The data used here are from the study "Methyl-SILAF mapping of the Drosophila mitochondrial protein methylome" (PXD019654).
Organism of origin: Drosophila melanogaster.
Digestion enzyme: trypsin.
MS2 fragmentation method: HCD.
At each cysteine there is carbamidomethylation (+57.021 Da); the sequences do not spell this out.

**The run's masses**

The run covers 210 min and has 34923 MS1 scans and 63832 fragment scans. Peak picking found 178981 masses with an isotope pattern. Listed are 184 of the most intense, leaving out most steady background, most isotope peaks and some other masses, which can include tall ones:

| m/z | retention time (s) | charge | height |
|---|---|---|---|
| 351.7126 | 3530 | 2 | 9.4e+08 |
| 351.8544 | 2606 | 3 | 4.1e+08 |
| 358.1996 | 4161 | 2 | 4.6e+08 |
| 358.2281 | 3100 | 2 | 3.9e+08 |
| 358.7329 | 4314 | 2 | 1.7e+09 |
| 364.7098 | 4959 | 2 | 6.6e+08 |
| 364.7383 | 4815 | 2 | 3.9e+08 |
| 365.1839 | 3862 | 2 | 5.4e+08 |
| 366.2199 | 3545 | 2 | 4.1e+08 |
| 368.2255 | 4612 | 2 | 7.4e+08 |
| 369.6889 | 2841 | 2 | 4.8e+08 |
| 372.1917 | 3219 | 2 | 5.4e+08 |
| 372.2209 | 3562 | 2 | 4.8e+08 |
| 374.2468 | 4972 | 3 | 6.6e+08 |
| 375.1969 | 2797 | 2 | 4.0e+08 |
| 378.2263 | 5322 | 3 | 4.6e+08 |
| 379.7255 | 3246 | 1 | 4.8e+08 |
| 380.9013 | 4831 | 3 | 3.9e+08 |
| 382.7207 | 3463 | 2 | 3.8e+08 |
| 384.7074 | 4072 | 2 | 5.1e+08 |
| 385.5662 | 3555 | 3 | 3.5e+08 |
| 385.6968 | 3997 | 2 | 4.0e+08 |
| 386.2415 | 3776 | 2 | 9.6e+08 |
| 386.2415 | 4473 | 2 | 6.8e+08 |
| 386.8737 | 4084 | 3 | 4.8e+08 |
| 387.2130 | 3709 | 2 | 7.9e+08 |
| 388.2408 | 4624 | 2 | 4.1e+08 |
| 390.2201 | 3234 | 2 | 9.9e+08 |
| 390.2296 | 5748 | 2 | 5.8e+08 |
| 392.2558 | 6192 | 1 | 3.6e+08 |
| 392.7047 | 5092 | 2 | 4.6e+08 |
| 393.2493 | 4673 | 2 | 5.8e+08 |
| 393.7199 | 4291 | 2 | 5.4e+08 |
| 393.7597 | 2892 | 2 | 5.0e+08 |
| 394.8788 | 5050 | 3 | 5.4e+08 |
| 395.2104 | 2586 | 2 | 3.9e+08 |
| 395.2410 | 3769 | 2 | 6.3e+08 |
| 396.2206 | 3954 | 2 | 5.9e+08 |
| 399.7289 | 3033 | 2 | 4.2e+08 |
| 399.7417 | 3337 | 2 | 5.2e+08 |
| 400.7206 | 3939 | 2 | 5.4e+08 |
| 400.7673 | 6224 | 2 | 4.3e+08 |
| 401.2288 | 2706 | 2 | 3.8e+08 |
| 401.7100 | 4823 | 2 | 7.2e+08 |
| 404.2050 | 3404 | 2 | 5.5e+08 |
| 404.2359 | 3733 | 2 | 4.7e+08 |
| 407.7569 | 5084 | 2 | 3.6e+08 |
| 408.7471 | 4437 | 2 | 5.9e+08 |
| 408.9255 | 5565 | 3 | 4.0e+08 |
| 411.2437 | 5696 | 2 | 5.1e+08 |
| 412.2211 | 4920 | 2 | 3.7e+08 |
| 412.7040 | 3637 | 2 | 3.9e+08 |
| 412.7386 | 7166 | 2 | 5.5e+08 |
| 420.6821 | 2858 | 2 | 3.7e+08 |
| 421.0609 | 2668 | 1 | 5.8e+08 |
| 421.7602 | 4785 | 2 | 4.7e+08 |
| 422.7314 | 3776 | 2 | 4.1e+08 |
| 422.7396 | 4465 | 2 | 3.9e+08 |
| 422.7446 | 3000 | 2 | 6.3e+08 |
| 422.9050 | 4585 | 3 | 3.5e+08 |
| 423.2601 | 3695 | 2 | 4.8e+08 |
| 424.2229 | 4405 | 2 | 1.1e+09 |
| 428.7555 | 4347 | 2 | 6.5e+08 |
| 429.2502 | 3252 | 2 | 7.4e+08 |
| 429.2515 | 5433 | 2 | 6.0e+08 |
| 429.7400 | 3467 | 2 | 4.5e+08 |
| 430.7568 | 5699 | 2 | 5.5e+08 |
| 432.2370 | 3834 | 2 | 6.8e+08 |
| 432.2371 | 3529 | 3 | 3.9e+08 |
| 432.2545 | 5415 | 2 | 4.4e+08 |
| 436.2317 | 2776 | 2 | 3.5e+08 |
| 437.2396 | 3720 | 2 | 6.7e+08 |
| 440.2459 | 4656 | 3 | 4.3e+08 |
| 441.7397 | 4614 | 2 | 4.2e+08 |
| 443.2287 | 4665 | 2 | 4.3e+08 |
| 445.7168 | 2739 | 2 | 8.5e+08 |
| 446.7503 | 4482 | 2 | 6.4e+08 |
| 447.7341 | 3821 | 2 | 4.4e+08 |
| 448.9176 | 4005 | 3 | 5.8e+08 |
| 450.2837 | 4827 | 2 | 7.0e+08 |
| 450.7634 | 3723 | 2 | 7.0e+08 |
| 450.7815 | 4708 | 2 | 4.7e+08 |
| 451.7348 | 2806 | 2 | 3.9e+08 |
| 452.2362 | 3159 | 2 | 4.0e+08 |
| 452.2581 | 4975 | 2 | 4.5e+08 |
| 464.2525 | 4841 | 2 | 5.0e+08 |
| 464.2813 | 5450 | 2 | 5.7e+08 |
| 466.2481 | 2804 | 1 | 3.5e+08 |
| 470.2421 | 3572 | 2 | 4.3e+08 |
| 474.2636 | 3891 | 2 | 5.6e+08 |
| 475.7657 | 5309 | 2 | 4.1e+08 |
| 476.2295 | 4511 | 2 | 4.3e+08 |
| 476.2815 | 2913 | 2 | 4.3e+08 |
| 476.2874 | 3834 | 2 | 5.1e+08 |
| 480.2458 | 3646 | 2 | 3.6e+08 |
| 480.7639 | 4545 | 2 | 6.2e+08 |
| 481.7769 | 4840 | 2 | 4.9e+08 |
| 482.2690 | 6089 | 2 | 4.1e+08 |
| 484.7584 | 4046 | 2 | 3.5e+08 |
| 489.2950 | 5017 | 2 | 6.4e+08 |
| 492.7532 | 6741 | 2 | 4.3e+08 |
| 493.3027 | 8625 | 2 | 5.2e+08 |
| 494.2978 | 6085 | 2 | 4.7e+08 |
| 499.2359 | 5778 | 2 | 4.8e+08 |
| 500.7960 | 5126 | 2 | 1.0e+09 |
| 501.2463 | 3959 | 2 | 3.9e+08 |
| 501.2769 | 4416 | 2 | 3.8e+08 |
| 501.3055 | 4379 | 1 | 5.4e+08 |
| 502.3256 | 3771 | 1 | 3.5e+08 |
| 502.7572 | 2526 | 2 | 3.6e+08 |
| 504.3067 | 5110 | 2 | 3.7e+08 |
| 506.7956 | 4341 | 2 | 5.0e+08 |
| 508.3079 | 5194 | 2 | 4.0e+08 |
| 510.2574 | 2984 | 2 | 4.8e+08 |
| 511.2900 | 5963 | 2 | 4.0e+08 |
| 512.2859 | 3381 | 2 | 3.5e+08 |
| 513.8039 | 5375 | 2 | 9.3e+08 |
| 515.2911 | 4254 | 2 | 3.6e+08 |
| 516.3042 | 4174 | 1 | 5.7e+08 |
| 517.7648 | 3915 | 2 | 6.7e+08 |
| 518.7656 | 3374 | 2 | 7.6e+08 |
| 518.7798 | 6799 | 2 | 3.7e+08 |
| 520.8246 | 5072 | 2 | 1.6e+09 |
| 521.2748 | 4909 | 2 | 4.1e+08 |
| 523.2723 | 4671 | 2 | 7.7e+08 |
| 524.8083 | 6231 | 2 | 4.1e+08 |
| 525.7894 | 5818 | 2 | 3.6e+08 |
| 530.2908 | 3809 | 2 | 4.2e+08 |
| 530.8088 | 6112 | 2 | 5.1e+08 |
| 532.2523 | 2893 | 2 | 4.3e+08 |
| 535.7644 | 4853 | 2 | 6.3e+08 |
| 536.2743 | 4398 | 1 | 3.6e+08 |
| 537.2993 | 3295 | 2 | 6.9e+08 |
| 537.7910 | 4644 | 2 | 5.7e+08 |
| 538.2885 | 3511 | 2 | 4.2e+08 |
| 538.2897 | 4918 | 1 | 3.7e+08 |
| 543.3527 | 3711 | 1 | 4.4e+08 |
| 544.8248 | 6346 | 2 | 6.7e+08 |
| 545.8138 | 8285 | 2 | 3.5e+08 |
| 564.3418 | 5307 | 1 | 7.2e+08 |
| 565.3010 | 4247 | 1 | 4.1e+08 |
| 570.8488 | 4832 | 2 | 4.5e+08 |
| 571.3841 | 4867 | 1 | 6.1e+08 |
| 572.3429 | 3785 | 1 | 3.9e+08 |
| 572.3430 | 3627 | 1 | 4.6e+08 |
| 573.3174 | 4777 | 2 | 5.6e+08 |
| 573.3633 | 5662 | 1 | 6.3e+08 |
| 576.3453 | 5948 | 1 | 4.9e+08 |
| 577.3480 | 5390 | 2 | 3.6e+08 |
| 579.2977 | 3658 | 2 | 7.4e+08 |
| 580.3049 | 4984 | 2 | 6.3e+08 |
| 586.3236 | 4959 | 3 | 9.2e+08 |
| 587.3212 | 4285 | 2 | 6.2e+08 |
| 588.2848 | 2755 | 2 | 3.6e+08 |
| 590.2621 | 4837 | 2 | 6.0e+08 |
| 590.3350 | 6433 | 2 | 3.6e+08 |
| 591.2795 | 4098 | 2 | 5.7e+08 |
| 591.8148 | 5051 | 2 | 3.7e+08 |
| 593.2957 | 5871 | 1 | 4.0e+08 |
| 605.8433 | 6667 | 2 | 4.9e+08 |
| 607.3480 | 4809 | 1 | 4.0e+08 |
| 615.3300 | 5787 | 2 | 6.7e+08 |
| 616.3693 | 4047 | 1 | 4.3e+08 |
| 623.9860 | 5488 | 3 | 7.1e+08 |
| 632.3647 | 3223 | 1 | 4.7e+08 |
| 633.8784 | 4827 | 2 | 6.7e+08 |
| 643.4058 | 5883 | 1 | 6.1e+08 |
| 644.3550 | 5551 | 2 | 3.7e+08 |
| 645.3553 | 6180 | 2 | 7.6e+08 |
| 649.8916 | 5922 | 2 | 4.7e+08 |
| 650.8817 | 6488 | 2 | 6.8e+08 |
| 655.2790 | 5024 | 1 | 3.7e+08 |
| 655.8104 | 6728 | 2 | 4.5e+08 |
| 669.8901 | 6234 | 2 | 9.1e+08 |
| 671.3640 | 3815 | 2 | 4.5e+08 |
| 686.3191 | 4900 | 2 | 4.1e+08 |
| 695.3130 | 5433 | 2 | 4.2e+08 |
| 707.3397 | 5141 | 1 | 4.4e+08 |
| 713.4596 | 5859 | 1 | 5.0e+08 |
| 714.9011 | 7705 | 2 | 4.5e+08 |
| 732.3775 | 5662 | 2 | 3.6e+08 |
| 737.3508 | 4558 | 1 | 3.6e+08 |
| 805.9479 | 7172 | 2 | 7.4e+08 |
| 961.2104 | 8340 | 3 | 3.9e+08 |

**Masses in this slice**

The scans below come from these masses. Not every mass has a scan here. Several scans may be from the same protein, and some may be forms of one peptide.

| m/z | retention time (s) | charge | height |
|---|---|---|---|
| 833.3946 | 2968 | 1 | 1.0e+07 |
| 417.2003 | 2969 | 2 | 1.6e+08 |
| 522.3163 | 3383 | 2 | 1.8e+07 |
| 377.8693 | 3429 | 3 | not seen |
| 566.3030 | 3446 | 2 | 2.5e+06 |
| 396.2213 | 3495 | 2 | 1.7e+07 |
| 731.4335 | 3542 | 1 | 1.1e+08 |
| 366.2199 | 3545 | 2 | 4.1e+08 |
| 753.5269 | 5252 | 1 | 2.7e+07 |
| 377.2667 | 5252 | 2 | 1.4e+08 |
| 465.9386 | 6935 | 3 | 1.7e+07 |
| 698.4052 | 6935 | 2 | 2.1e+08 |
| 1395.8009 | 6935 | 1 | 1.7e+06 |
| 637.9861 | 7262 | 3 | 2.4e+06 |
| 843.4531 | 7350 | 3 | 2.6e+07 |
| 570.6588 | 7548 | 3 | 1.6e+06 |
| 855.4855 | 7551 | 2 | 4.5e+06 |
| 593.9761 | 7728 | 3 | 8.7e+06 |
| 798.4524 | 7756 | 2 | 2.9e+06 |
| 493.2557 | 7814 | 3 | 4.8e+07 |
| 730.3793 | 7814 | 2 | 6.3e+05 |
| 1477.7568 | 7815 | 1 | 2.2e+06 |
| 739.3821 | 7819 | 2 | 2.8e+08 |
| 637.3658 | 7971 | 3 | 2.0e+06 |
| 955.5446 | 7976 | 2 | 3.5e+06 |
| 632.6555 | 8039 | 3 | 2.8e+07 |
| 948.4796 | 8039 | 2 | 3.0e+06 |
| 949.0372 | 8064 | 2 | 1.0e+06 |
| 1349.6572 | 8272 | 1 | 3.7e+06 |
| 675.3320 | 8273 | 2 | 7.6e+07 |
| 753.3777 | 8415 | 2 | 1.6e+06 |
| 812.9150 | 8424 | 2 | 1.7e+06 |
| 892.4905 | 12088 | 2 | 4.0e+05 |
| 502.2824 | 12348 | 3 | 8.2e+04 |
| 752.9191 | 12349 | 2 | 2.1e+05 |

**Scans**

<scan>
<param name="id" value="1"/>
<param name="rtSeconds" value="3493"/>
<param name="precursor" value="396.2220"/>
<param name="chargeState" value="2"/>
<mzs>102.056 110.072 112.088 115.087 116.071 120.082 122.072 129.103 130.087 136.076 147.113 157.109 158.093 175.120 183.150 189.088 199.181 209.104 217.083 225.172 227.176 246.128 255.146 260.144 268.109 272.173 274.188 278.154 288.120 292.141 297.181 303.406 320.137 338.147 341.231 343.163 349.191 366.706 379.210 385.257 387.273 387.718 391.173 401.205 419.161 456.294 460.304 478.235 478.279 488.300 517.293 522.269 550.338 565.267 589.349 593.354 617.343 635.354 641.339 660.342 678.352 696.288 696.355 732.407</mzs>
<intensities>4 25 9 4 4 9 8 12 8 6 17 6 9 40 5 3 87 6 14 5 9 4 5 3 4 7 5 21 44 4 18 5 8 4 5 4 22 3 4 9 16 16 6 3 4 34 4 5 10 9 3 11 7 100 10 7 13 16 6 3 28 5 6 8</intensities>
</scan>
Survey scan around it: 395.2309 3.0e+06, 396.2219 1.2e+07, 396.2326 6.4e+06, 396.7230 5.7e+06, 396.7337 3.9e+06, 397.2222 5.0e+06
Proposed sequence: LISEAMK, confident
Interpreted peaks:
y5	565.267
a2	199.181
internal-SEA	288.120
y6	678.352
y3	349.191
y2	278.154
y1	147.113
y1-H2O	129.103
b2	227.176
y1-NH3	130.087
y4	478.235
imm(E)	102.056
internal-SEAM	419.161
y2-H2O	260.144
internal-ISEA	401.205
y6-H2O	660.342

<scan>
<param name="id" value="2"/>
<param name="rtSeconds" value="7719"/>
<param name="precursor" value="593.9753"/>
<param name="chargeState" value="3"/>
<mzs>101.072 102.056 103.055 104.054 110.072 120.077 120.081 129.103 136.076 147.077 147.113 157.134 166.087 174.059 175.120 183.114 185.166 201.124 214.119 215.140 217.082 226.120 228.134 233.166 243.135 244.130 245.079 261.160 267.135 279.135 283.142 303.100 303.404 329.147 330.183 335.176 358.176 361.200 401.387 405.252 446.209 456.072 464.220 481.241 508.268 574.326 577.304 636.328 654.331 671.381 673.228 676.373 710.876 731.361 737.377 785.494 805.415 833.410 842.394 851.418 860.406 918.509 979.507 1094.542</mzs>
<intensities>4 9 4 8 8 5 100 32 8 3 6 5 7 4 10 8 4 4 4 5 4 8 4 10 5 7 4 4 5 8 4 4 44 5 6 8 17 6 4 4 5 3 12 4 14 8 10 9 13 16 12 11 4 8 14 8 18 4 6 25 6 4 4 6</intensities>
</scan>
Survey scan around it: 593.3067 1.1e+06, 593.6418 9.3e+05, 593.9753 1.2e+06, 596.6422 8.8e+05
Proposed sequence: DGKTLTDELEVIEGMK via the M+2 peak, confident
Interpreted peaks:
y1-H2O	129.103
y7	805.415
y4	464.220
y6	676.373
y5	577.304
imm(E)	102.056
b7	731.361
y3	335.176
imm(M)	104.054
y1	147.113
b8-H2O	842.394
b8	860.406
y4-H2O	446.209
y8	918.509
b3-H2O	283.142

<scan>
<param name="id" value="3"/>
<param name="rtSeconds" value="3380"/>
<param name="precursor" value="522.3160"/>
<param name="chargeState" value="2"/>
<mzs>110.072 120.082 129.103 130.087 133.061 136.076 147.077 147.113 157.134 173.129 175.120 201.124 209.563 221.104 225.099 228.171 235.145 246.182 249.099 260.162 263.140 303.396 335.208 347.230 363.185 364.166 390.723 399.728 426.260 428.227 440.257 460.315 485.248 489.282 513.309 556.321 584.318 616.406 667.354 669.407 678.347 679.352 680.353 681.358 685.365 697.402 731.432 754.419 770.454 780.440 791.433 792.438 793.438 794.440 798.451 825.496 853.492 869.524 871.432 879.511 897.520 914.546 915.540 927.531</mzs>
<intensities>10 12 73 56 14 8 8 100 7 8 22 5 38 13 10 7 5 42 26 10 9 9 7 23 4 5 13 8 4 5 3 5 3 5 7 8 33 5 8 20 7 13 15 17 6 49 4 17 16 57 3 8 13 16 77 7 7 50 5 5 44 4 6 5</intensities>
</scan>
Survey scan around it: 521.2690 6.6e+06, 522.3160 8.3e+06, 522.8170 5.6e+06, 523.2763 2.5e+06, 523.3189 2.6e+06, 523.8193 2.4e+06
Proposed sequence: VGRDGVITVK, confident
Interpreted peaks:
y1	147.113
b8	798.451
a2	129.103
b8-H2O	780.440
y1-NH3	130.087
y8-H2O	869.524
b7	697.402
b9	897.520
y2	246.182
b6	584.318
y3	347.230
a7	669.407
a8	770.454
b8-H2O++	390.723
internal-TV-CO	173.129
b8++	399.728
a6	556.321
y2-H2O	228.171
p-H2O++	513.309
b4	428.227
y9-NH3	927.531
internal-TV	201.124
b9-H2O	879.511
y4	460.315
y6	616.406
y7	731.432
b9-H2O++	440.257
b5	485.248

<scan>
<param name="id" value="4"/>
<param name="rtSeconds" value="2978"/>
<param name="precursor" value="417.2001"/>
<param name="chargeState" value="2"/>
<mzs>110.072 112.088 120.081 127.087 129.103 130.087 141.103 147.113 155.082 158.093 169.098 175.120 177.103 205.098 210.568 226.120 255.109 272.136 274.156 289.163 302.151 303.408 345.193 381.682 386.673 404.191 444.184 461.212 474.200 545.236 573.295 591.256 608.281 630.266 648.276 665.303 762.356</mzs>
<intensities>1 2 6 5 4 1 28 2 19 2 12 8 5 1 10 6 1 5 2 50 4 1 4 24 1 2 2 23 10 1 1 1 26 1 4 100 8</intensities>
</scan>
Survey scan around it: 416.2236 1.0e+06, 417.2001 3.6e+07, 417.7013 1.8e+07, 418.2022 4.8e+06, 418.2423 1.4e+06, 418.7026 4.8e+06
Proposed sequence: APGFGDNR, confident
Interpreted peaks:
y6	665.303
y2	289.163
a2	141.103
y5	608.281
y7++	381.682
y4	461.212
internal-PG	155.082
b2	169.098
internal-PGFGD	474.200
y7	762.356
y1	175.120
imm(F)	120.081
b3	226.120
y2-NH3	272.136
internal-GF-CO	177.103
internal-PG-CO	127.087
internal-PGF	302.151
y6-NH3	648.276
y3	404.191
y4-NH3	444.184
imm(R-NH3)	112.088
y1-NH3	158.093
b6	545.236
y5-NH3	591.256
internal-GF	205.098

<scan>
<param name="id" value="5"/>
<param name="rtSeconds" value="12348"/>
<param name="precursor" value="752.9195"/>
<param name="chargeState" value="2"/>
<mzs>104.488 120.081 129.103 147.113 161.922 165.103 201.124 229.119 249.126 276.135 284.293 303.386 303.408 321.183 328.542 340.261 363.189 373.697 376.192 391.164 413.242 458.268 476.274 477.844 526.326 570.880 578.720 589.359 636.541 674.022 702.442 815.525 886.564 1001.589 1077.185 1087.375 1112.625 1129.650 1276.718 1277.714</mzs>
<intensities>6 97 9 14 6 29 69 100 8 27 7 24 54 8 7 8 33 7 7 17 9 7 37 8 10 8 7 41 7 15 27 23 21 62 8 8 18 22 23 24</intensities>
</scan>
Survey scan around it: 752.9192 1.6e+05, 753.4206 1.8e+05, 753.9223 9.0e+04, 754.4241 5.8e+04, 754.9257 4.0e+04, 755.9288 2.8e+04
Proposed sequence: VEFQDALLLLSEK, confident
Interpreted peaks:
b2	229.119
imm(F)	120.081
a2	201.124
y9	1001.589
y5	589.359
y4	476.274
y3	363.189
internal-FQ	276.135
y6	702.442
y11 isotope	1277.714
y11	1276.718
y7	815.525
y10	1129.650
y8	886.564
y10-NH3	1112.625
internal-FQD	391.164
y1	147.113
internal-DALL	413.242
y1-H2O	129.103
internal-LLL	340.261
b3	376.192

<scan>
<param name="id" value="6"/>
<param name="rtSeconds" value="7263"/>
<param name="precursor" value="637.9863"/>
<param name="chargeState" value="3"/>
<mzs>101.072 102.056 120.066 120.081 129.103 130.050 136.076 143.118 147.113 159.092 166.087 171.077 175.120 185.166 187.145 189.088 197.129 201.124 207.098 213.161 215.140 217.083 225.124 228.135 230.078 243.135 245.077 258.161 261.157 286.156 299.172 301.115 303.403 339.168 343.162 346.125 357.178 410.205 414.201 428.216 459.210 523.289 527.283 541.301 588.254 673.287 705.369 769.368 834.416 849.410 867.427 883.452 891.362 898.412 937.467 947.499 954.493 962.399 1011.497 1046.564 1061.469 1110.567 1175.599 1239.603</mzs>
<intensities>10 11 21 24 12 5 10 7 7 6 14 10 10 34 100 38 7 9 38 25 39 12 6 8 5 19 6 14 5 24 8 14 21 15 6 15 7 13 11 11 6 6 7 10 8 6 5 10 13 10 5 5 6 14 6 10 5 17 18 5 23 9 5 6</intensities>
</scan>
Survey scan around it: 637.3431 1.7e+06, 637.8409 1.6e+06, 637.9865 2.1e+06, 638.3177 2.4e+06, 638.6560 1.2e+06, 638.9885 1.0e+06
Proposed sequence: TLTDELEVIEGM[Oxidation]KFDR, probable
Interpreted peaks:
a2	187.145
b2	215.140
imm(F)	120.081
y8	1011.497
internal-TDE	346.125
y7	898.412
y7-CH4SO	834.416
imm(E)	102.056
y6	769.368
y8-CH4SO	947.499
y14++	849.410
y1	175.120
y9	1110.567
b2-H2O	197.129
internal-LTDE	459.210
y10	1239.603
y9-CH4SO	1046.564
b8-H2O	883.452
y6-CH4SO	705.369

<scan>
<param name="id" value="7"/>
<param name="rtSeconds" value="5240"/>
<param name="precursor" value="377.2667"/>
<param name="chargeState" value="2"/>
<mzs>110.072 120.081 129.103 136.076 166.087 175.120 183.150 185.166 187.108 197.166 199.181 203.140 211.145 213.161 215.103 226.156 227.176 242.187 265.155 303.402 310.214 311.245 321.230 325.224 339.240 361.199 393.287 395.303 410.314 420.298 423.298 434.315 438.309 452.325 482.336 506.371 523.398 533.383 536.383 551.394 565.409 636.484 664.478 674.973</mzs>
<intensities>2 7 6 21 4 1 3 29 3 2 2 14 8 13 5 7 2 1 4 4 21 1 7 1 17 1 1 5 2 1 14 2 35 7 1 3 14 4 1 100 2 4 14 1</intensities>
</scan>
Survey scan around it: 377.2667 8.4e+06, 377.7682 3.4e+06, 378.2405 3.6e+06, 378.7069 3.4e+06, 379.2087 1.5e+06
Proposed sequence: KPLVIIA, probable
Interpreted peaks:
b5	551.394
b4	438.309
internal-LV-CO	185.166
internal-PLV	310.214
b3	339.240
internal-PLVI	423.298
b6	664.478
a5	523.398
y2	203.140
internal-LV	213.161
b4-NH3++	211.145
b3-H2O	321.230
b2	226.156
b5-H2O	533.383
a6	636.484
internal-II	227.176
internal-II-CO	199.181
a4	410.314
internal-PLVII	536.383
a3	311.245
b4-H2O	420.298

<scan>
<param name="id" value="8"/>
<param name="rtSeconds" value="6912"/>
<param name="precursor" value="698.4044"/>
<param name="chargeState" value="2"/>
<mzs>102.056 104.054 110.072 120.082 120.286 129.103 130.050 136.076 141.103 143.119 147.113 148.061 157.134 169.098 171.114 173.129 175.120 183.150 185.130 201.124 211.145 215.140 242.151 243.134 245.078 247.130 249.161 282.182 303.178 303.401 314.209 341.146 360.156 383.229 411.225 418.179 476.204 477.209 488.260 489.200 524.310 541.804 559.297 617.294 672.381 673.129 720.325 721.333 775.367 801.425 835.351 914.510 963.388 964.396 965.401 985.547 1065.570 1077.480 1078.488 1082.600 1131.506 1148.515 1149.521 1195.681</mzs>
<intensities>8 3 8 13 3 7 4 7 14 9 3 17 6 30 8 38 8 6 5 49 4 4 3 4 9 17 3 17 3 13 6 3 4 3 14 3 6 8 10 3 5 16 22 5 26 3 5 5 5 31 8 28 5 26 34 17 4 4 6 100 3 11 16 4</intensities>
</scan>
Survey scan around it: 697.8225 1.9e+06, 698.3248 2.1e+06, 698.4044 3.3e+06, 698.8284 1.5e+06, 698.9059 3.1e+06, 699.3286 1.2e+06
Proposed sequence: SIIPALELANAQR, confident
Interpreted peaks:
y10	1082.600
b2	201.124
a2	173.129
y7	801.425
internal-PA	169.098
y8	914.510
y6	672.381
y5	559.297
y9	985.547
internal-IPA	282.182
y10++	541.804
internal-PALE	411.225
internal-PA-CO	141.103
y4	488.260
y1	175.120
imm(E)	102.056
b3	314.209
internal-IP-CO	183.150
internal-AL-CO	157.134
internal-PALEL	524.310
internal-AL	185.130
internal-IP	211.145
internal-LE-CO	215.140
y11	1195.681
y10-NH3	1065.570
internal-LE	243.134
y2	303.178

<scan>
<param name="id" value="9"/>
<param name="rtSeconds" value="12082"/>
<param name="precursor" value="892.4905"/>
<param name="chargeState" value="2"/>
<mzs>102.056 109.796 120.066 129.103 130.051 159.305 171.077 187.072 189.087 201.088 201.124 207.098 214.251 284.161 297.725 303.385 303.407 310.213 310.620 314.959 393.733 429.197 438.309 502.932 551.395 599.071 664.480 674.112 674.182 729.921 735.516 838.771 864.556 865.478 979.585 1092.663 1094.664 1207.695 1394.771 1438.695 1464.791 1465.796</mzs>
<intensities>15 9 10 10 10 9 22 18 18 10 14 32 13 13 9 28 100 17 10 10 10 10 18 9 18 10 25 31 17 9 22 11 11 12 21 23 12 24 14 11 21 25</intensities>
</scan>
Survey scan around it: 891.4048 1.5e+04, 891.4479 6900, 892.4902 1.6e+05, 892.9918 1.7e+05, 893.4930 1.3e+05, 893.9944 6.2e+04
Compared with scan 7, the neutral mass is about 1030.45 Da heavier. Recurring here: that scan's b4, b5 and b6.
Proposed sequence: KPLVIIAEDIDGEALST, confident
Interpreted peaks:
y2	207.098
b14 isotope	1465.796
b6	664.480
b11	1207.695
b10	1092.663
b7	735.516
b14	1464.791
b9	979.585
y2-H2O	189.087
b5	551.395
b4	438.309
internal-PLV	310.213
y1-H2O	102.056
b8	864.556
internal-IAED	429.197
y1	120.066

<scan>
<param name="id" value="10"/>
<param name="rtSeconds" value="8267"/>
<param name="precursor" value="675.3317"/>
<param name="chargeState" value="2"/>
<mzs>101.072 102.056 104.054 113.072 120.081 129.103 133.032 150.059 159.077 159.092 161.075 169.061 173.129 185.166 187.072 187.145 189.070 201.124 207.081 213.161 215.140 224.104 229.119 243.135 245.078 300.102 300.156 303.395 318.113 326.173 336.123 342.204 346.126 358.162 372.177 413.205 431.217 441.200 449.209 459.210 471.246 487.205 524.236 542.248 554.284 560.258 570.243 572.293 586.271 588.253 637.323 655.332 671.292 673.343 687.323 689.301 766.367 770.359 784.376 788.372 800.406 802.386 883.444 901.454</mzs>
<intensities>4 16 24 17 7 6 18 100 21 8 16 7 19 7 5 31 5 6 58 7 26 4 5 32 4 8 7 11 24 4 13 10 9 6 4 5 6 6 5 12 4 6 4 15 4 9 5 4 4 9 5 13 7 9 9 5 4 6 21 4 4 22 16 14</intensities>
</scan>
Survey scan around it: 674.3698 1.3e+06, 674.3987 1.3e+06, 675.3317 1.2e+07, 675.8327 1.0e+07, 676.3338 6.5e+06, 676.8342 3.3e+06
Compared with scan 6, this peptide measures about 562.29 Da lighter. Recurring here: scan 6's b2. Shifted by that mass: that scan's y6 to 207.081 (y2 here), y7 to 336.123 (y3 here), y8 to 449.209 (y4 here).
Proposed sequence: TLTDELEVIEGM, confident
Interpreted peaks:
y1	150.059
y2	207.081
internal-EL	243.135
a2	187.145
b2	215.140
imm(M)	104.054
y3-H2O	318.113
b7	802.386
b7-H2O	784.376
internal-EG-CO	159.077
b8-H2O	883.444
imm(E)	102.056
b5-H2O	542.248
b8	901.454
y3	336.123
b6-H2O	655.332
internal-LTDE	459.210
internal-LEV	342.204
b5	560.258
internal-TDE	346.126
b6	673.343
internal-VI	213.161
internal-EG-H2O	169.061
internal-IEG	300.156
internal-VI-CO	185.166
internal-EV-CO	201.124
internal-DEL	358.162
internal-DELE	487.205
b4	431.217
y2-H2O	189.070
internal-EG	187.072
internal-EV	229.119
y4	449.209
b4-H2O	413.205
internal-ELE	372.177
internal-ELEV	471.246
internal-DE	245.078

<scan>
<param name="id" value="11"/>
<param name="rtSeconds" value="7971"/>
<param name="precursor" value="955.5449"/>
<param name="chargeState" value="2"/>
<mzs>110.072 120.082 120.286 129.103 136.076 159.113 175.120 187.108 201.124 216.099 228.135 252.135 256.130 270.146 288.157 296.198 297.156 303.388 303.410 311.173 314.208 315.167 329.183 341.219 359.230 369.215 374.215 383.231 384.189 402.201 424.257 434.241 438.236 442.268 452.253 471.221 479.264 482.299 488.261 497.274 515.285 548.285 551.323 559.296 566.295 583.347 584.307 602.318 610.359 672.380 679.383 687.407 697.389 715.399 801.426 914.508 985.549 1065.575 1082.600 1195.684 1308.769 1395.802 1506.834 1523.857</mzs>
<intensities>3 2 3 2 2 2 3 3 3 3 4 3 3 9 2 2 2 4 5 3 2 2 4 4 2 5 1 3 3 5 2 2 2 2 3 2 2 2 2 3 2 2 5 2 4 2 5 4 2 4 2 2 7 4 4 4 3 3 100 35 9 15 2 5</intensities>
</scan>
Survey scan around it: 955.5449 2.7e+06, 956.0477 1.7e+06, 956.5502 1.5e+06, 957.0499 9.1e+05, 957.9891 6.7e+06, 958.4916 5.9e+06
Compared with scan 8, this peptide measures about 514.28 Da heavier. Recurring here: that scan's y4, y5, y6, y7, y8, y9, y10 and y11. Moved by the same mass: scan 8's b2 to 715.399 (b7 here).
Proposed sequence: ISSVQSIIPALELANAQR, confident
Interpreted peaks:
y10	1082.600
y11	1195.684
y13	1395.802
y12	1308.769
b3-H2O	270.146
b7-H2O	697.389
b4-H2O	369.215
b6-H2O	584.307
internal-SSVQ	402.201
y14	1523.857
y7	801.426
b6	602.318
y6	672.380
internal-QSI	329.183
internal-VQ	228.135
y8	914.508
b7	715.399
y10-NH3	1065.575
b2	201.124
b5-H2O	497.274
y1	175.120
internal-QSI-H2O	311.173
internal-SV	187.108
y9	985.549
internal-QS	216.099
b3	288.157
internal-SVQ	315.167
internal-SII-H2O	296.198
y14-NH3	1506.834
y4	488.261
internal-QSII	442.268
b5	515.285
y5	559.296
internal-SV-CO	159.113
a7	687.407
internal-SVQ-H2O	297.156
internal-SII	314.208
y3	374.215

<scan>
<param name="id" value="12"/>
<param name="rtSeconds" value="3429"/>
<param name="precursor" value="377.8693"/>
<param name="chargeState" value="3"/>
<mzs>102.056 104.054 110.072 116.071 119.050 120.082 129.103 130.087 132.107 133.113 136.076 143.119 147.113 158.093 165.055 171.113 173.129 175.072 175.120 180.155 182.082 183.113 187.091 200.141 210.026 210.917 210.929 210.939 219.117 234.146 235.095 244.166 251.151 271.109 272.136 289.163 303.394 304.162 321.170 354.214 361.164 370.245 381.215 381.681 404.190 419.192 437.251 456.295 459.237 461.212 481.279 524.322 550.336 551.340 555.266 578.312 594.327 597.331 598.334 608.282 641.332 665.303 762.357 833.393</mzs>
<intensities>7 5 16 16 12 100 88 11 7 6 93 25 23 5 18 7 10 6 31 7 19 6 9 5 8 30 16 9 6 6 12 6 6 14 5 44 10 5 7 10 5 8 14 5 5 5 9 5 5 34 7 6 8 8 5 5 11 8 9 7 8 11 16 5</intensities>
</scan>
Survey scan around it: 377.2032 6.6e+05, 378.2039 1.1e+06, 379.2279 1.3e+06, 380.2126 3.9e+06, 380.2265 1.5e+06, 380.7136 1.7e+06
Against scan 4, this peptide measures about 298.20 Da heavier. Recurring here: scan 4's y1, y2, y3, y4, y5, y6, y7 and y7++. Shifted by that mass: scan 4's b3 to 524.322 (b6 here).
Proposed sequence: AVKAPGFGDNR, confident
Interpreted peaks:
imm(F)	120.082
y2	289.163
y4	461.212
y1	175.120
a2	143.119
y7	762.357
y6	665.303
internal-KAPG	354.214
b4	370.245
y9+++	321.170
y5	608.282
b2	171.113
b6	524.322
y8	833.393
y2-NH3	272.136
y3	404.190
y7++	381.681
y1-NH3	158.093

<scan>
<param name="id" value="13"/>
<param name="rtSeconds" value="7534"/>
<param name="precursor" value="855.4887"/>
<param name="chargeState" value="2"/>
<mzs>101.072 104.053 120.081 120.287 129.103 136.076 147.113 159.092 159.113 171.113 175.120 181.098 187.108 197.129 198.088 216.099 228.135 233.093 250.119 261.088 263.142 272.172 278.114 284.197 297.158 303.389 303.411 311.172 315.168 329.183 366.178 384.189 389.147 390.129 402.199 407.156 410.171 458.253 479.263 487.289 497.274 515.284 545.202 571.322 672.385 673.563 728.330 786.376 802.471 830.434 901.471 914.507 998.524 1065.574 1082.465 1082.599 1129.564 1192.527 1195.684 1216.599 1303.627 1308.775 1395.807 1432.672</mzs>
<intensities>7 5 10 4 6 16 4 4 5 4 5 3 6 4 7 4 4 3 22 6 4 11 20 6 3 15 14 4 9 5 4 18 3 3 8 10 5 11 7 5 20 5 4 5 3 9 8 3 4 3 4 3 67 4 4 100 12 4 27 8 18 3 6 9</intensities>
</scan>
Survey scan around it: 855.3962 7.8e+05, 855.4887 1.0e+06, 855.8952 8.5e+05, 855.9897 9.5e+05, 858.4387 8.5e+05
Against scan 11, the neutral mass is about 200.11 Da lighter. Shared peaks include scan 11's y1, y6, y8, y10, y11, y12 and y13. Moved by the same mass: that scan's b5 to 315.168 (b3 here), b6 to 402.199 (b4 here), b7 to 515.284 (b5 here).
Proposed sequence: SVQSIIPALELANAQR, confident
Interpreted peaks:
y10	1082.599
y11	1195.684
b5-H2O	497.274
b4-H2O	384.189
b3	315.168
b4	402.199
imm(Q)	101.072
y13	1395.807
b2	187.108
a2	159.113
y1	175.120
internal-QSI	329.183
a5	487.289
b5	515.284
internal-QSI-H2O	311.172
y10-NH3	1065.574
b3-H2O	297.158
y6	672.385
y8	914.507
y12	1308.775

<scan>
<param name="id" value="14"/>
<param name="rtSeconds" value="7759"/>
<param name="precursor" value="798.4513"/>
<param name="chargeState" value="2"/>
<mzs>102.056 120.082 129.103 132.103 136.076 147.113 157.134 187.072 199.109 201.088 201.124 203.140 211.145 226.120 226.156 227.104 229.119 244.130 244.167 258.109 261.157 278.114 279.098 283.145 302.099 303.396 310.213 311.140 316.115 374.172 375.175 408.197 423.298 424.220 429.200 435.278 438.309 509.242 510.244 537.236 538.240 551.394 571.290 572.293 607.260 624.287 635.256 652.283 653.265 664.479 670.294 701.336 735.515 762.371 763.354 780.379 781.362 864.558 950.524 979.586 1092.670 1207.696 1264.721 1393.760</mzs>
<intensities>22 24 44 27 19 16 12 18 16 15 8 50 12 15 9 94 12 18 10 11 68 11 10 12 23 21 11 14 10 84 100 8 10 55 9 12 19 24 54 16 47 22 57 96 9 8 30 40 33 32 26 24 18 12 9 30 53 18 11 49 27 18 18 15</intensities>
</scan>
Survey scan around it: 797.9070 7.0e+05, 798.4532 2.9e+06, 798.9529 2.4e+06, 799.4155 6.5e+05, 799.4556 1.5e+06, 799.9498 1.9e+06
Relative to scan 9, this peptide measures about 188.08 Da lighter. Shared peaks include that scan's b4, b5, b6, b7, b8, b9, b10 and b11.
Proposed sequence: KPLVIIAEDIDGEAL, confident
Interpreted peaks:
y2	203.140
b9	979.586
b6	664.479
y1	132.103
b10	1092.670
imm(E)	102.056
b5	551.394
b4	438.309
b11	1207.696
b12	1264.721
b7	735.515
b8	864.558
b13	1393.760
b2	226.156

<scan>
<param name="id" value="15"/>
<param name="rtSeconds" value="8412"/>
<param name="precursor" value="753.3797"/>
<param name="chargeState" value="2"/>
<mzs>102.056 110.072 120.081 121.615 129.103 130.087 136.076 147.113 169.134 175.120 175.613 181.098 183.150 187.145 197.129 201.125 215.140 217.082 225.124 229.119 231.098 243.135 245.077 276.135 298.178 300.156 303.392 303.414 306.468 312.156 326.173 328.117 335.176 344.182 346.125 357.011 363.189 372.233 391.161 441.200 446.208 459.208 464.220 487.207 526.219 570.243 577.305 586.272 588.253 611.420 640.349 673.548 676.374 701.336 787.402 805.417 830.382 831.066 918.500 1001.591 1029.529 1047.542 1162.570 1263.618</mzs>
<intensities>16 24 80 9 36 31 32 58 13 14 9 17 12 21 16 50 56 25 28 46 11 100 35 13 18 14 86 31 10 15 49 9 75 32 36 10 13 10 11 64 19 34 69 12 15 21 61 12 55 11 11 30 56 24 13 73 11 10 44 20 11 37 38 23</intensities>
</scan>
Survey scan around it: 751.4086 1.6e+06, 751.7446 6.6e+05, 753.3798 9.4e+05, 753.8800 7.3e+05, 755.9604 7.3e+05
Proposed sequence: [Formyl]-TLTDELEVIEGMK, probable
Interpreted peaks:
b2	243.135
y3	335.176
y7	805.417
y4	464.220
b4-H2O	441.200
y5	577.305
y1	147.113
a2	215.140
y6	676.374
b5	588.253
internal-EV-CO	201.125
b3-H2O	326.173
internal-EV	229.119
y8	918.500
y10	1162.570
y9	1047.542
internal-TDE	346.125
y1-H2O	129.103
internal-DE	245.077
b4	459.208
b3	344.182
y1-NH3	130.087
b2-H2O	225.124
internal-TD	217.082
b6	701.336
y11	1263.618
b5-H2O	570.243
y4-H2O	446.208
a1	102.056
internal-IEG	300.156
y7-H2O	787.402
internal-DELE	487.207
b7	830.382
y9-H2O	1029.529
internal-TDE-H2O	328.117

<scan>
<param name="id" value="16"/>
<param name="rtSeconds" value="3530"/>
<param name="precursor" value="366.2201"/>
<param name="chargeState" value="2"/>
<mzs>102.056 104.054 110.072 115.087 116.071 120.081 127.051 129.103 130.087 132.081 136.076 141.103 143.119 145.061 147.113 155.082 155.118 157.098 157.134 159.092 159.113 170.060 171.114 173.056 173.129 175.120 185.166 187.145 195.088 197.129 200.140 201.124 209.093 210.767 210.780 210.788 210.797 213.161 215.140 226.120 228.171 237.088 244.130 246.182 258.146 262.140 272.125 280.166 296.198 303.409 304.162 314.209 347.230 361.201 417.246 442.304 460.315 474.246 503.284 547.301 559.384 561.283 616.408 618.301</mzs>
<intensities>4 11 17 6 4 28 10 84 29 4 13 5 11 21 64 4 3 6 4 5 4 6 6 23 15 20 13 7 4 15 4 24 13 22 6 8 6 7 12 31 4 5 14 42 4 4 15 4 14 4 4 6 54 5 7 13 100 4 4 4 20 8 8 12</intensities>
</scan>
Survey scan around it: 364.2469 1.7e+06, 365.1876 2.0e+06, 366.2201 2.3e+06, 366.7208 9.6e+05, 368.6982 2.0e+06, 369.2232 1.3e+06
Relative to scan 3, this peptide measures about 312.19 Da lighter. Recurring here: that scan's y1, y2, y3, y4 and y6. Shifted by that mass: scan 3's b5 to 173.056 (b2 here), b6 to 272.125 (b3 here).
Proposed sequence: DGVITVK, confident
Interpreted peaks:
y4	460.315
y1-H2O	129.103
y1	147.113
y3	347.230
y2	246.182
y1-NH3	130.087
internal-TV	201.124
b2	173.056
a2	145.061
y5	559.384
internal-TV-CO	173.129
internal-IT-H2O	197.129
b3	272.125
a3	244.130
internal-VIT-H2O	296.198
y4-H2O	442.304
internal-VI-CO	185.166
internal-IT	215.140
y6	616.408
internal-VI	213.161
internal-IT-CO	187.145
internal-GV	157.098
internal-VIT	314.209
y2-H2O	228.171

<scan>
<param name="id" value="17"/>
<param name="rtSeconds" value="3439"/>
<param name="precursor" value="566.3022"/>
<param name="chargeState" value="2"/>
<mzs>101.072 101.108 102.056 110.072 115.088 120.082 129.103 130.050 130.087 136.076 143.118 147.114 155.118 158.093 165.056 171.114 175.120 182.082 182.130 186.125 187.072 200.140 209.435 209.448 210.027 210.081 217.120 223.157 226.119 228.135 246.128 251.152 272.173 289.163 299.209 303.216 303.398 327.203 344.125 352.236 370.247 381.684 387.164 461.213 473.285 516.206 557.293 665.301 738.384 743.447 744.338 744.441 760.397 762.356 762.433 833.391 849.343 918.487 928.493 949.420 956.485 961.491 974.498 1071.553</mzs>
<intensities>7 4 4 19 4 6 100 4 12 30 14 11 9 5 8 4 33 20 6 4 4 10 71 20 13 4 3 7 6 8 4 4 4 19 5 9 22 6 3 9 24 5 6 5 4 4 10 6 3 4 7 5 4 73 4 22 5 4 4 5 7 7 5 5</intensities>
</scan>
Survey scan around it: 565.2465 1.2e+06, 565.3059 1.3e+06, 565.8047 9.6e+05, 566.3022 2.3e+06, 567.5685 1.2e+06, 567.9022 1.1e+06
The same neutral mass as scan 12, at another charge and at about the same time. Recurring here: scan 12's b4, y1, y2, y4, y6, y7, y7++ and y8.
Proposed sequence: AVKAPGFGDNR, confident
Interpreted peaks:
y7	762.356
y1	175.120
b4	370.247
y8	833.391
y2	289.163
a2	143.118
p-H2O++	557.293
b4-H2O	352.236
y9	961.491
y6	665.301
y3-NH3	387.164
imm(F)	120.082
internal-APG	226.119
y4	461.213
y7++	381.684
y1-NH3	158.093
b3	299.209
imm(K)	101.108
b2	171.114

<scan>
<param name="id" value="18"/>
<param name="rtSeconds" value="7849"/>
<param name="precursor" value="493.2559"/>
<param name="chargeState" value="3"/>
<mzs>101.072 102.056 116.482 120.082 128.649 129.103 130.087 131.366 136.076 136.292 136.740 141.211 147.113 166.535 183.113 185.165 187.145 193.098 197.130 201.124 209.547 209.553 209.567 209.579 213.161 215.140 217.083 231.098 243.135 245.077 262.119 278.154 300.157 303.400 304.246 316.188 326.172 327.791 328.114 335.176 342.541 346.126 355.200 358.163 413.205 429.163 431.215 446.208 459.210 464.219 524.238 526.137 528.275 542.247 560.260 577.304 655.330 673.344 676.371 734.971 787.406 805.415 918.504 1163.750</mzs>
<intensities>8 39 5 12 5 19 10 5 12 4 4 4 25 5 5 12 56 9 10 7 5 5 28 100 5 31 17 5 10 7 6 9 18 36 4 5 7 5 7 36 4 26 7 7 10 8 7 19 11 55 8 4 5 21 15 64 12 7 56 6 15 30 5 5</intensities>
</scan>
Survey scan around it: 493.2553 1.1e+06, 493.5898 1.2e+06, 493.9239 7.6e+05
Against scan 15, the neutral mass is about 28.00 Da lighter. Shared peaks include scan 15's y1, y3, y4, y5, y6, y7 and y8. Moved by the same mass: scan 15's b2 to 215.140, b3 to 316.188, b4 to 431.215, b5 to 560.260, b6 to 673.344.
Proposed sequence: TLTDELEVIEGMK, confident
Interpreted peaks:
y5	577.304
a2	187.145
y6	676.371
y4	464.219
imm(E)	102.056
y3	335.176
b2	215.140
y7	805.415
internal-TDE	346.126
y1	147.113
b5-H2O	542.247
y4-H2O	446.208
y1-H2O	129.103
internal-IEG	300.157
internal-TD	217.083
y7-H2O	787.406
b5	560.260
b6-H2O	655.330
internal-VI-CO	185.165
internal-LTDE	459.210
b2-H2O	197.130
internal-EL	243.135
y1-NH3	130.087
b4-H2O	413.205
y2	278.154
internal-DE	245.077
b4	431.215
internal-TDE-H2O	328.114
b6	673.344
internal-DEL	358.163
b3	316.188
y8	918.504
internal-VI	213.161

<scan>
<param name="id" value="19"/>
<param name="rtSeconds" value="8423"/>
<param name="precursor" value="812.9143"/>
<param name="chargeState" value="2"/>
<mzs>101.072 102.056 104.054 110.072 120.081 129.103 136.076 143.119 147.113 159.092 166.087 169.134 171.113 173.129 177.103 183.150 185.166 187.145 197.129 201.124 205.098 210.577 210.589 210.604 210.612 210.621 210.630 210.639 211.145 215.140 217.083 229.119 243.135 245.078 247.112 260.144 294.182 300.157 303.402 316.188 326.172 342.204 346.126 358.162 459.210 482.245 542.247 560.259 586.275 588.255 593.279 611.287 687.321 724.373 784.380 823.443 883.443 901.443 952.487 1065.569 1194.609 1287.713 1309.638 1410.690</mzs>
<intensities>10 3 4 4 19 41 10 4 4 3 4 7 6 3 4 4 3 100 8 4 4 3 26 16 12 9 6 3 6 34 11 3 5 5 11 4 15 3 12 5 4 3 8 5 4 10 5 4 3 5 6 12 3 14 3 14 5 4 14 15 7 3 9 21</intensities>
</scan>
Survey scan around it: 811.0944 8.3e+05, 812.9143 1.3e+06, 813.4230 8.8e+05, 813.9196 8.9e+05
Compared with scan 18, this peptide measures about 147.07 Da heavier. Shared peaks include scan 18's b2, b3 and b5. Moved by the same mass: that scan's y1 to 294.182 (y2 here), y3 to 482.245 (y4 here), y4 to 611.287 (y5 here), y5 to 724.373 (y6 here), y6 to 823.443 (y7 here).
Proposed sequence: TLTDELEVIEGMKF, confident
Interpreted peaks:
a2	187.145
b2	215.140
y12	1410.690
imm(F)	120.081
y2	294.182
y9	1065.569
y8	952.487
y6	724.373
y7	823.443
y5	611.287
internal-TD	217.083
y4	482.245
y11	1309.638
internal-TDE	346.126
b2-H2O	197.129
y10	1194.609
y5-H2O	593.279
b5-H2O	542.247
internal-EL	243.135
internal-DEL	358.162
internal-DE	245.078
b8-H2O	883.443
b3	316.188
internal-MK	260.144
y1	166.087
internal-EV-CO	201.124
b5	560.259
imm(M)	104.054
internal-LTDE	459.210
internal-IEG	300.157
b7-H2O	784.380
internal-LEV	342.204
imm(E)	102.056
internal-EV	229.119

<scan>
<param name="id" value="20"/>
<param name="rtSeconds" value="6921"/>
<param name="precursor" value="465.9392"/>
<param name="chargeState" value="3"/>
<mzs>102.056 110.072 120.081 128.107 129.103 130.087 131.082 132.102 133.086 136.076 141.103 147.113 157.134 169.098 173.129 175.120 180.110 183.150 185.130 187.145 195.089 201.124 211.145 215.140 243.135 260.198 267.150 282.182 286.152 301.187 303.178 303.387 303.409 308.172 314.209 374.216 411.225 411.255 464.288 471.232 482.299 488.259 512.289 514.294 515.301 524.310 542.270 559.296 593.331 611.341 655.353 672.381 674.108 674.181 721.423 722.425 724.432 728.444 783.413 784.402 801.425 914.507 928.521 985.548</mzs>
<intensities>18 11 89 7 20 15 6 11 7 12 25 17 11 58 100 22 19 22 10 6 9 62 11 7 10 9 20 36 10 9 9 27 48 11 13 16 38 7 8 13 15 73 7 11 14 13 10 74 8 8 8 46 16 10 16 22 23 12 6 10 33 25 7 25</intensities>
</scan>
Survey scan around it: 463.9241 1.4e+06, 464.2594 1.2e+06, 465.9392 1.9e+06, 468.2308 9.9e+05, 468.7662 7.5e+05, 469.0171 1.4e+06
The same neutral mass as scan 8, at another charge and at about the same time. Recurring here: that scan's y1, y2, y4, y5, y6, y7, y8 and y9.
Proposed sequence: SIIPALELANAQR, confident
Interpreted peaks:
a2	173.129
y5	559.296
y4	488.259
b2	201.124
internal-PA	169.098
y6	672.381
internal-PALE	411.225
internal-IPA	282.182
y7	801.425
y8	914.507
y9	985.548
internal-PA-CO	141.103
b7	724.432
internal-IP-CO	183.150
y1	175.120
imm(E)	102.056
y3	374.216
b5	482.299
y4-NH3	471.232
internal-PALEL	524.310
b3	314.209
internal-AL-CO	157.134
internal-IP	211.145
internal-LE	243.135
y7-NH3	784.402
y2-NH3	286.152
y5-NH3	542.270
internal-AL	185.130
y2	303.178
y6-NH3	655.353
b5-H2O	464.288
internal-LE-CO	215.140
y7-H2O	783.413

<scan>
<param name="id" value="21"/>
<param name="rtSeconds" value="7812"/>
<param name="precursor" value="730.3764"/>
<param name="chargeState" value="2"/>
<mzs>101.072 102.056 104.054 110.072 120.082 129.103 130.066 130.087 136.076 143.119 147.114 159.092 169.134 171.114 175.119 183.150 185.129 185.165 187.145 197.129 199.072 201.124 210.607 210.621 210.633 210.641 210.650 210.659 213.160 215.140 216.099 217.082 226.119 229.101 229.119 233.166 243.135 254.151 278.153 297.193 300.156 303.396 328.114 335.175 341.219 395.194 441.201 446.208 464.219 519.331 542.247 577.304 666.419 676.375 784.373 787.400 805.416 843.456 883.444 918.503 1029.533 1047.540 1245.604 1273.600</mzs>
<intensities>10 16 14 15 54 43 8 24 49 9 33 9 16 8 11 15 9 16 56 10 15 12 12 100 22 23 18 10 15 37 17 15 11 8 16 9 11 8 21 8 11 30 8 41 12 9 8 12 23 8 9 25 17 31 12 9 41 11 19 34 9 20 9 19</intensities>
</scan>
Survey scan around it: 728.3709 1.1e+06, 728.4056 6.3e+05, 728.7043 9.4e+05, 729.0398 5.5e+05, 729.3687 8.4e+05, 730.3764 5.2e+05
Compared with scan 18, this peptide measures about 18.01 Da lighter. Shared peaks include scan 18's y1, y2, y3, y4, y5, y6, y7 and y8. Shifted by that mass: that scan's b5 to 542.247.
Proposed sequence: TLTD[Dehydrated]ELEVIEGMK, likely; TLT[Dehydrated]DELEVIEGMK, unlikely
Interpreted peaks, assuming the first:
a2	187.145
y1-H2O	129.103
y7	805.416
y3	335.175
b2	215.140
y8	918.503
y1	147.114
y6	676.375
y5	577.304
y1-NH3	130.087
y4	464.219
y2	278.153
y9	1047.540
b8	883.444
internal-VI-CO	185.165
imm(E)	102.056
internal-EV	229.119
internal-TD[Dehydrated]	199.072
internal-VI	213.160
imm(M)	104.054
b7	784.373
y4-H2O	446.208
internal-EV-CO	201.124
internal-EL	243.135
internal-IEG	300.156
b2-H2O	197.129
y9-H2O	1029.533
y7-H2O	787.400
b4-H2O	395.194
y11	1245.604
b5	542.247
internal-TD[Dehydrated]E	328.114
internal-LTD[Dehydrated]E	441.201

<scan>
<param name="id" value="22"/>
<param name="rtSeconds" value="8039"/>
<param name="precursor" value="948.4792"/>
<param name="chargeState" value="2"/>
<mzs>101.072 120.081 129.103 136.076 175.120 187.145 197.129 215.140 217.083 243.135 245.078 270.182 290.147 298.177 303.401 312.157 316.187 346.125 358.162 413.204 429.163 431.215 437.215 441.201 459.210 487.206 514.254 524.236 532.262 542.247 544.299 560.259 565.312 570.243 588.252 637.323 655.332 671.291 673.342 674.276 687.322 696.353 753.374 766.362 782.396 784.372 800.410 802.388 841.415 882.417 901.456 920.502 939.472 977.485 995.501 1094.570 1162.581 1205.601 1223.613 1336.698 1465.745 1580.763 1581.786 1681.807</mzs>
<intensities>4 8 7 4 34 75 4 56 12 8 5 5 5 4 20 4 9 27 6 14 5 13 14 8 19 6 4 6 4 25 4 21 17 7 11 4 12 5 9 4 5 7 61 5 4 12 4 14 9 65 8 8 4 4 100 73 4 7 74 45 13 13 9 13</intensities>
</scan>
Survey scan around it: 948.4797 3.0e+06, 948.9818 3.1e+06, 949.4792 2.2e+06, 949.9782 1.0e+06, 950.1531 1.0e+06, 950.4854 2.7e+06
Compared with scan 6, this peptide measures about 15.99 Da lighter. Shared peaks include that scan's b2 and y1. Moved by the same mass: that scan's y6 to 753.374, y7 to 882.417, y8 to 995.501, y9 to 1094.570, y10 to 1223.613.
Proposed sequence: TLTDELEVIEGMKFDR, confident
Interpreted peaks:
y8	995.501
a2	187.145
y10	1223.613
y9	1094.570
y7	882.417
y6	753.374
b2	215.140
y11	1336.698
y1	175.120
internal-TDE	346.125
b5-H2O	542.247
b5	560.259
internal-LTDE	459.210
y4	565.312
b4-H2O	413.204
y3	437.215
b7	802.388
y13	1580.763
b4	431.215
y14	1681.807
y12	1465.745
b6-H2O	655.332
internal-TD	217.083
b7-H2O	784.372
b3	316.187
b6	673.342
y14++	841.415
b8	901.456
imm(F)	120.081
internal-EL	243.135
y5	696.353
y10-H2O	1205.601
internal-DEL	358.162
internal-DELE	487.206
internal-DE	245.078
y2	290.147
a5	532.262
b3-H2O	298.177
p-H2O++	939.472
y8-H2O	977.485
b2-H2O	197.129

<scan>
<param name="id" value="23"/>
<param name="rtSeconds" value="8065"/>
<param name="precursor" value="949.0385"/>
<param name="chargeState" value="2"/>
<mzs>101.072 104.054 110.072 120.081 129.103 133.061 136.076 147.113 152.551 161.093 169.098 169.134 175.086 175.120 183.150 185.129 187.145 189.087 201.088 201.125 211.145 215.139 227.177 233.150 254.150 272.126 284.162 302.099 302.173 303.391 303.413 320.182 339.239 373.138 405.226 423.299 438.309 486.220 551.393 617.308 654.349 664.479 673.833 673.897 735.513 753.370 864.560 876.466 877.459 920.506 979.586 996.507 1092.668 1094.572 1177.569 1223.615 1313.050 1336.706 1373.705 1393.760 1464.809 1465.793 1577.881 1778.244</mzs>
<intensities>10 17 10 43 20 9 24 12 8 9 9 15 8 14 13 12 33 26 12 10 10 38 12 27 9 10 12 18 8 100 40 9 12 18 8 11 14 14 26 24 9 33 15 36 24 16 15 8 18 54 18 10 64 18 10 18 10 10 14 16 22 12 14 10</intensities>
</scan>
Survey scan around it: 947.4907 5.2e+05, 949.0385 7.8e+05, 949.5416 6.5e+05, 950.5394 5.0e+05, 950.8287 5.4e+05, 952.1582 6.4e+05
Against scan 9, the neutral mass is about 113.10 Da heavier. The peaks in common include scan 9's b4, b5, b6, b7, b8, b9, b10 and b14.
Proposed sequence: KPLVIIAEDIDGEALSTL, confident
Interpreted peaks:
b10	1092.668
y2-H2O	215.139
b6	664.479
y2	233.150
b5	551.393
b7	735.513
b14	1464.809
internal-DGE	302.099
internal-DGEA	373.138
b9	979.586
b13	1393.760
b8	864.560
b15	1577.881
b4	438.309
b3	339.239
internal-PLVI	423.299
y3	320.182
y3-H2O	302.173

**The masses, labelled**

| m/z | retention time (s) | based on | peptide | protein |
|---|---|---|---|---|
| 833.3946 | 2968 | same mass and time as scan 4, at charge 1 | APGFGDNR | Hsp60A (or a close relative) |
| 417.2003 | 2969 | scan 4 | APGFGDNR | Hsp60A (or a close relative) |
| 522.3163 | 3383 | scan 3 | VGRDGVITVK | Hsp60A (or a close relative) |
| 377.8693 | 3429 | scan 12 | AVKAPGFGDNR | Hsp60A (or a close relative) |
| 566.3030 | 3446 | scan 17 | AVKAPGFGDNR | Hsp60A (or a close relative) |
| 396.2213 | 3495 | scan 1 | LISEAMK | Hsp60A |
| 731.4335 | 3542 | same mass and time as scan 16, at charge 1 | DGVITVK | Hsp60A (or a close relative) |
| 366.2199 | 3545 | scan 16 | DGVITVK | Hsp60A (or a close relative) |
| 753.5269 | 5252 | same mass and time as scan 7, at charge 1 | KPLVIIA | Hsp60A (or a close relative) |
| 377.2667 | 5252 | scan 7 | KPLVIIA | Hsp60A (or a close relative) |
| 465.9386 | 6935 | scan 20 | SIIPALELANAQR | Hsp60A |
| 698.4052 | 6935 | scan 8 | SIIPALELANAQR | Hsp60A |
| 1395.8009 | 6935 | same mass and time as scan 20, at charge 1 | SIIPALELANAQR | Hsp60A |
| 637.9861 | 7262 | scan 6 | TLTDELEVIEGM[Oxidation]KFDR | Hsp60A |
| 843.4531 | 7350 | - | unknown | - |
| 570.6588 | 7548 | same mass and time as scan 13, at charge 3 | SVQSIIPALELANAQR | Hsp60A |
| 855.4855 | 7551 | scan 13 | SVQSIIPALELANAQR | Hsp60A |
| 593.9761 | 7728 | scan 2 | DGKTLTDELEVIEGMK via the M+2 peak | Hsp60A |
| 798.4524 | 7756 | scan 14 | KPLVIIAEDIDGEAL | Hsp60A |
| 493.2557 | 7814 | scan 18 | TLTDELEVIEGMK | Hsp60A |
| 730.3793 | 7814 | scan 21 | TLTD[Dehydrated]ELEVIEGMK (site uncertain) | Hsp60A |
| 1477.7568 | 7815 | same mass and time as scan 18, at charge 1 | TLTDELEVIEGMK | Hsp60A |
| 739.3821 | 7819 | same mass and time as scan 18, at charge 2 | TLTDELEVIEGMK | Hsp60A |
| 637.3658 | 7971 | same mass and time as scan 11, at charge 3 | ISSVQSIIPALELANAQR | Hsp60A |
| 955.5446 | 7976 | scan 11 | ISSVQSIIPALELANAQR | Hsp60A |
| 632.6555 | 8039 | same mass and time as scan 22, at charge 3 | TLTDELEVIEGMKFDR | Hsp60A |
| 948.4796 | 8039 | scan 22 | TLTDELEVIEGMKFDR | Hsp60A |
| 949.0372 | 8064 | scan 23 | KPLVIIAEDIDGEALSTL | Hsp60A |
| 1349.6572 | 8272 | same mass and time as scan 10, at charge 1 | TLTDELEVIEGM | Hsp60A |
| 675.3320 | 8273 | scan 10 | TLTDELEVIEGM | Hsp60A |
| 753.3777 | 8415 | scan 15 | [Formyl]-TLTDELEVIEGMK | Hsp60A |
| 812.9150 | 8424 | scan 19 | TLTDELEVIEGMKF | Hsp60A |
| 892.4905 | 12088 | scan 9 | KPLVIIAEDIDGEALST | Hsp60A |
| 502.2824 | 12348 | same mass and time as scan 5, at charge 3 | VEFQDALLLLSEK | Hsp60A |
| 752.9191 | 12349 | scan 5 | VEFQDALLLLSEK | Hsp60A |

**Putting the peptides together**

- Scans 1, 2, 3, 4, 5, 6, 7, 8, 9, 10, 11, 12, 13, 14, 15, 16, 17, 18, 19, 20, 21, 22 and 23: 18 peptides of Heat shock protein 60A (Hsp60A, O02649). These scans cover residues 181-187, 189-217, 233-245, 247-282 and 295-305 of its 573 residues. 5 of the peptides could also come from a close relative.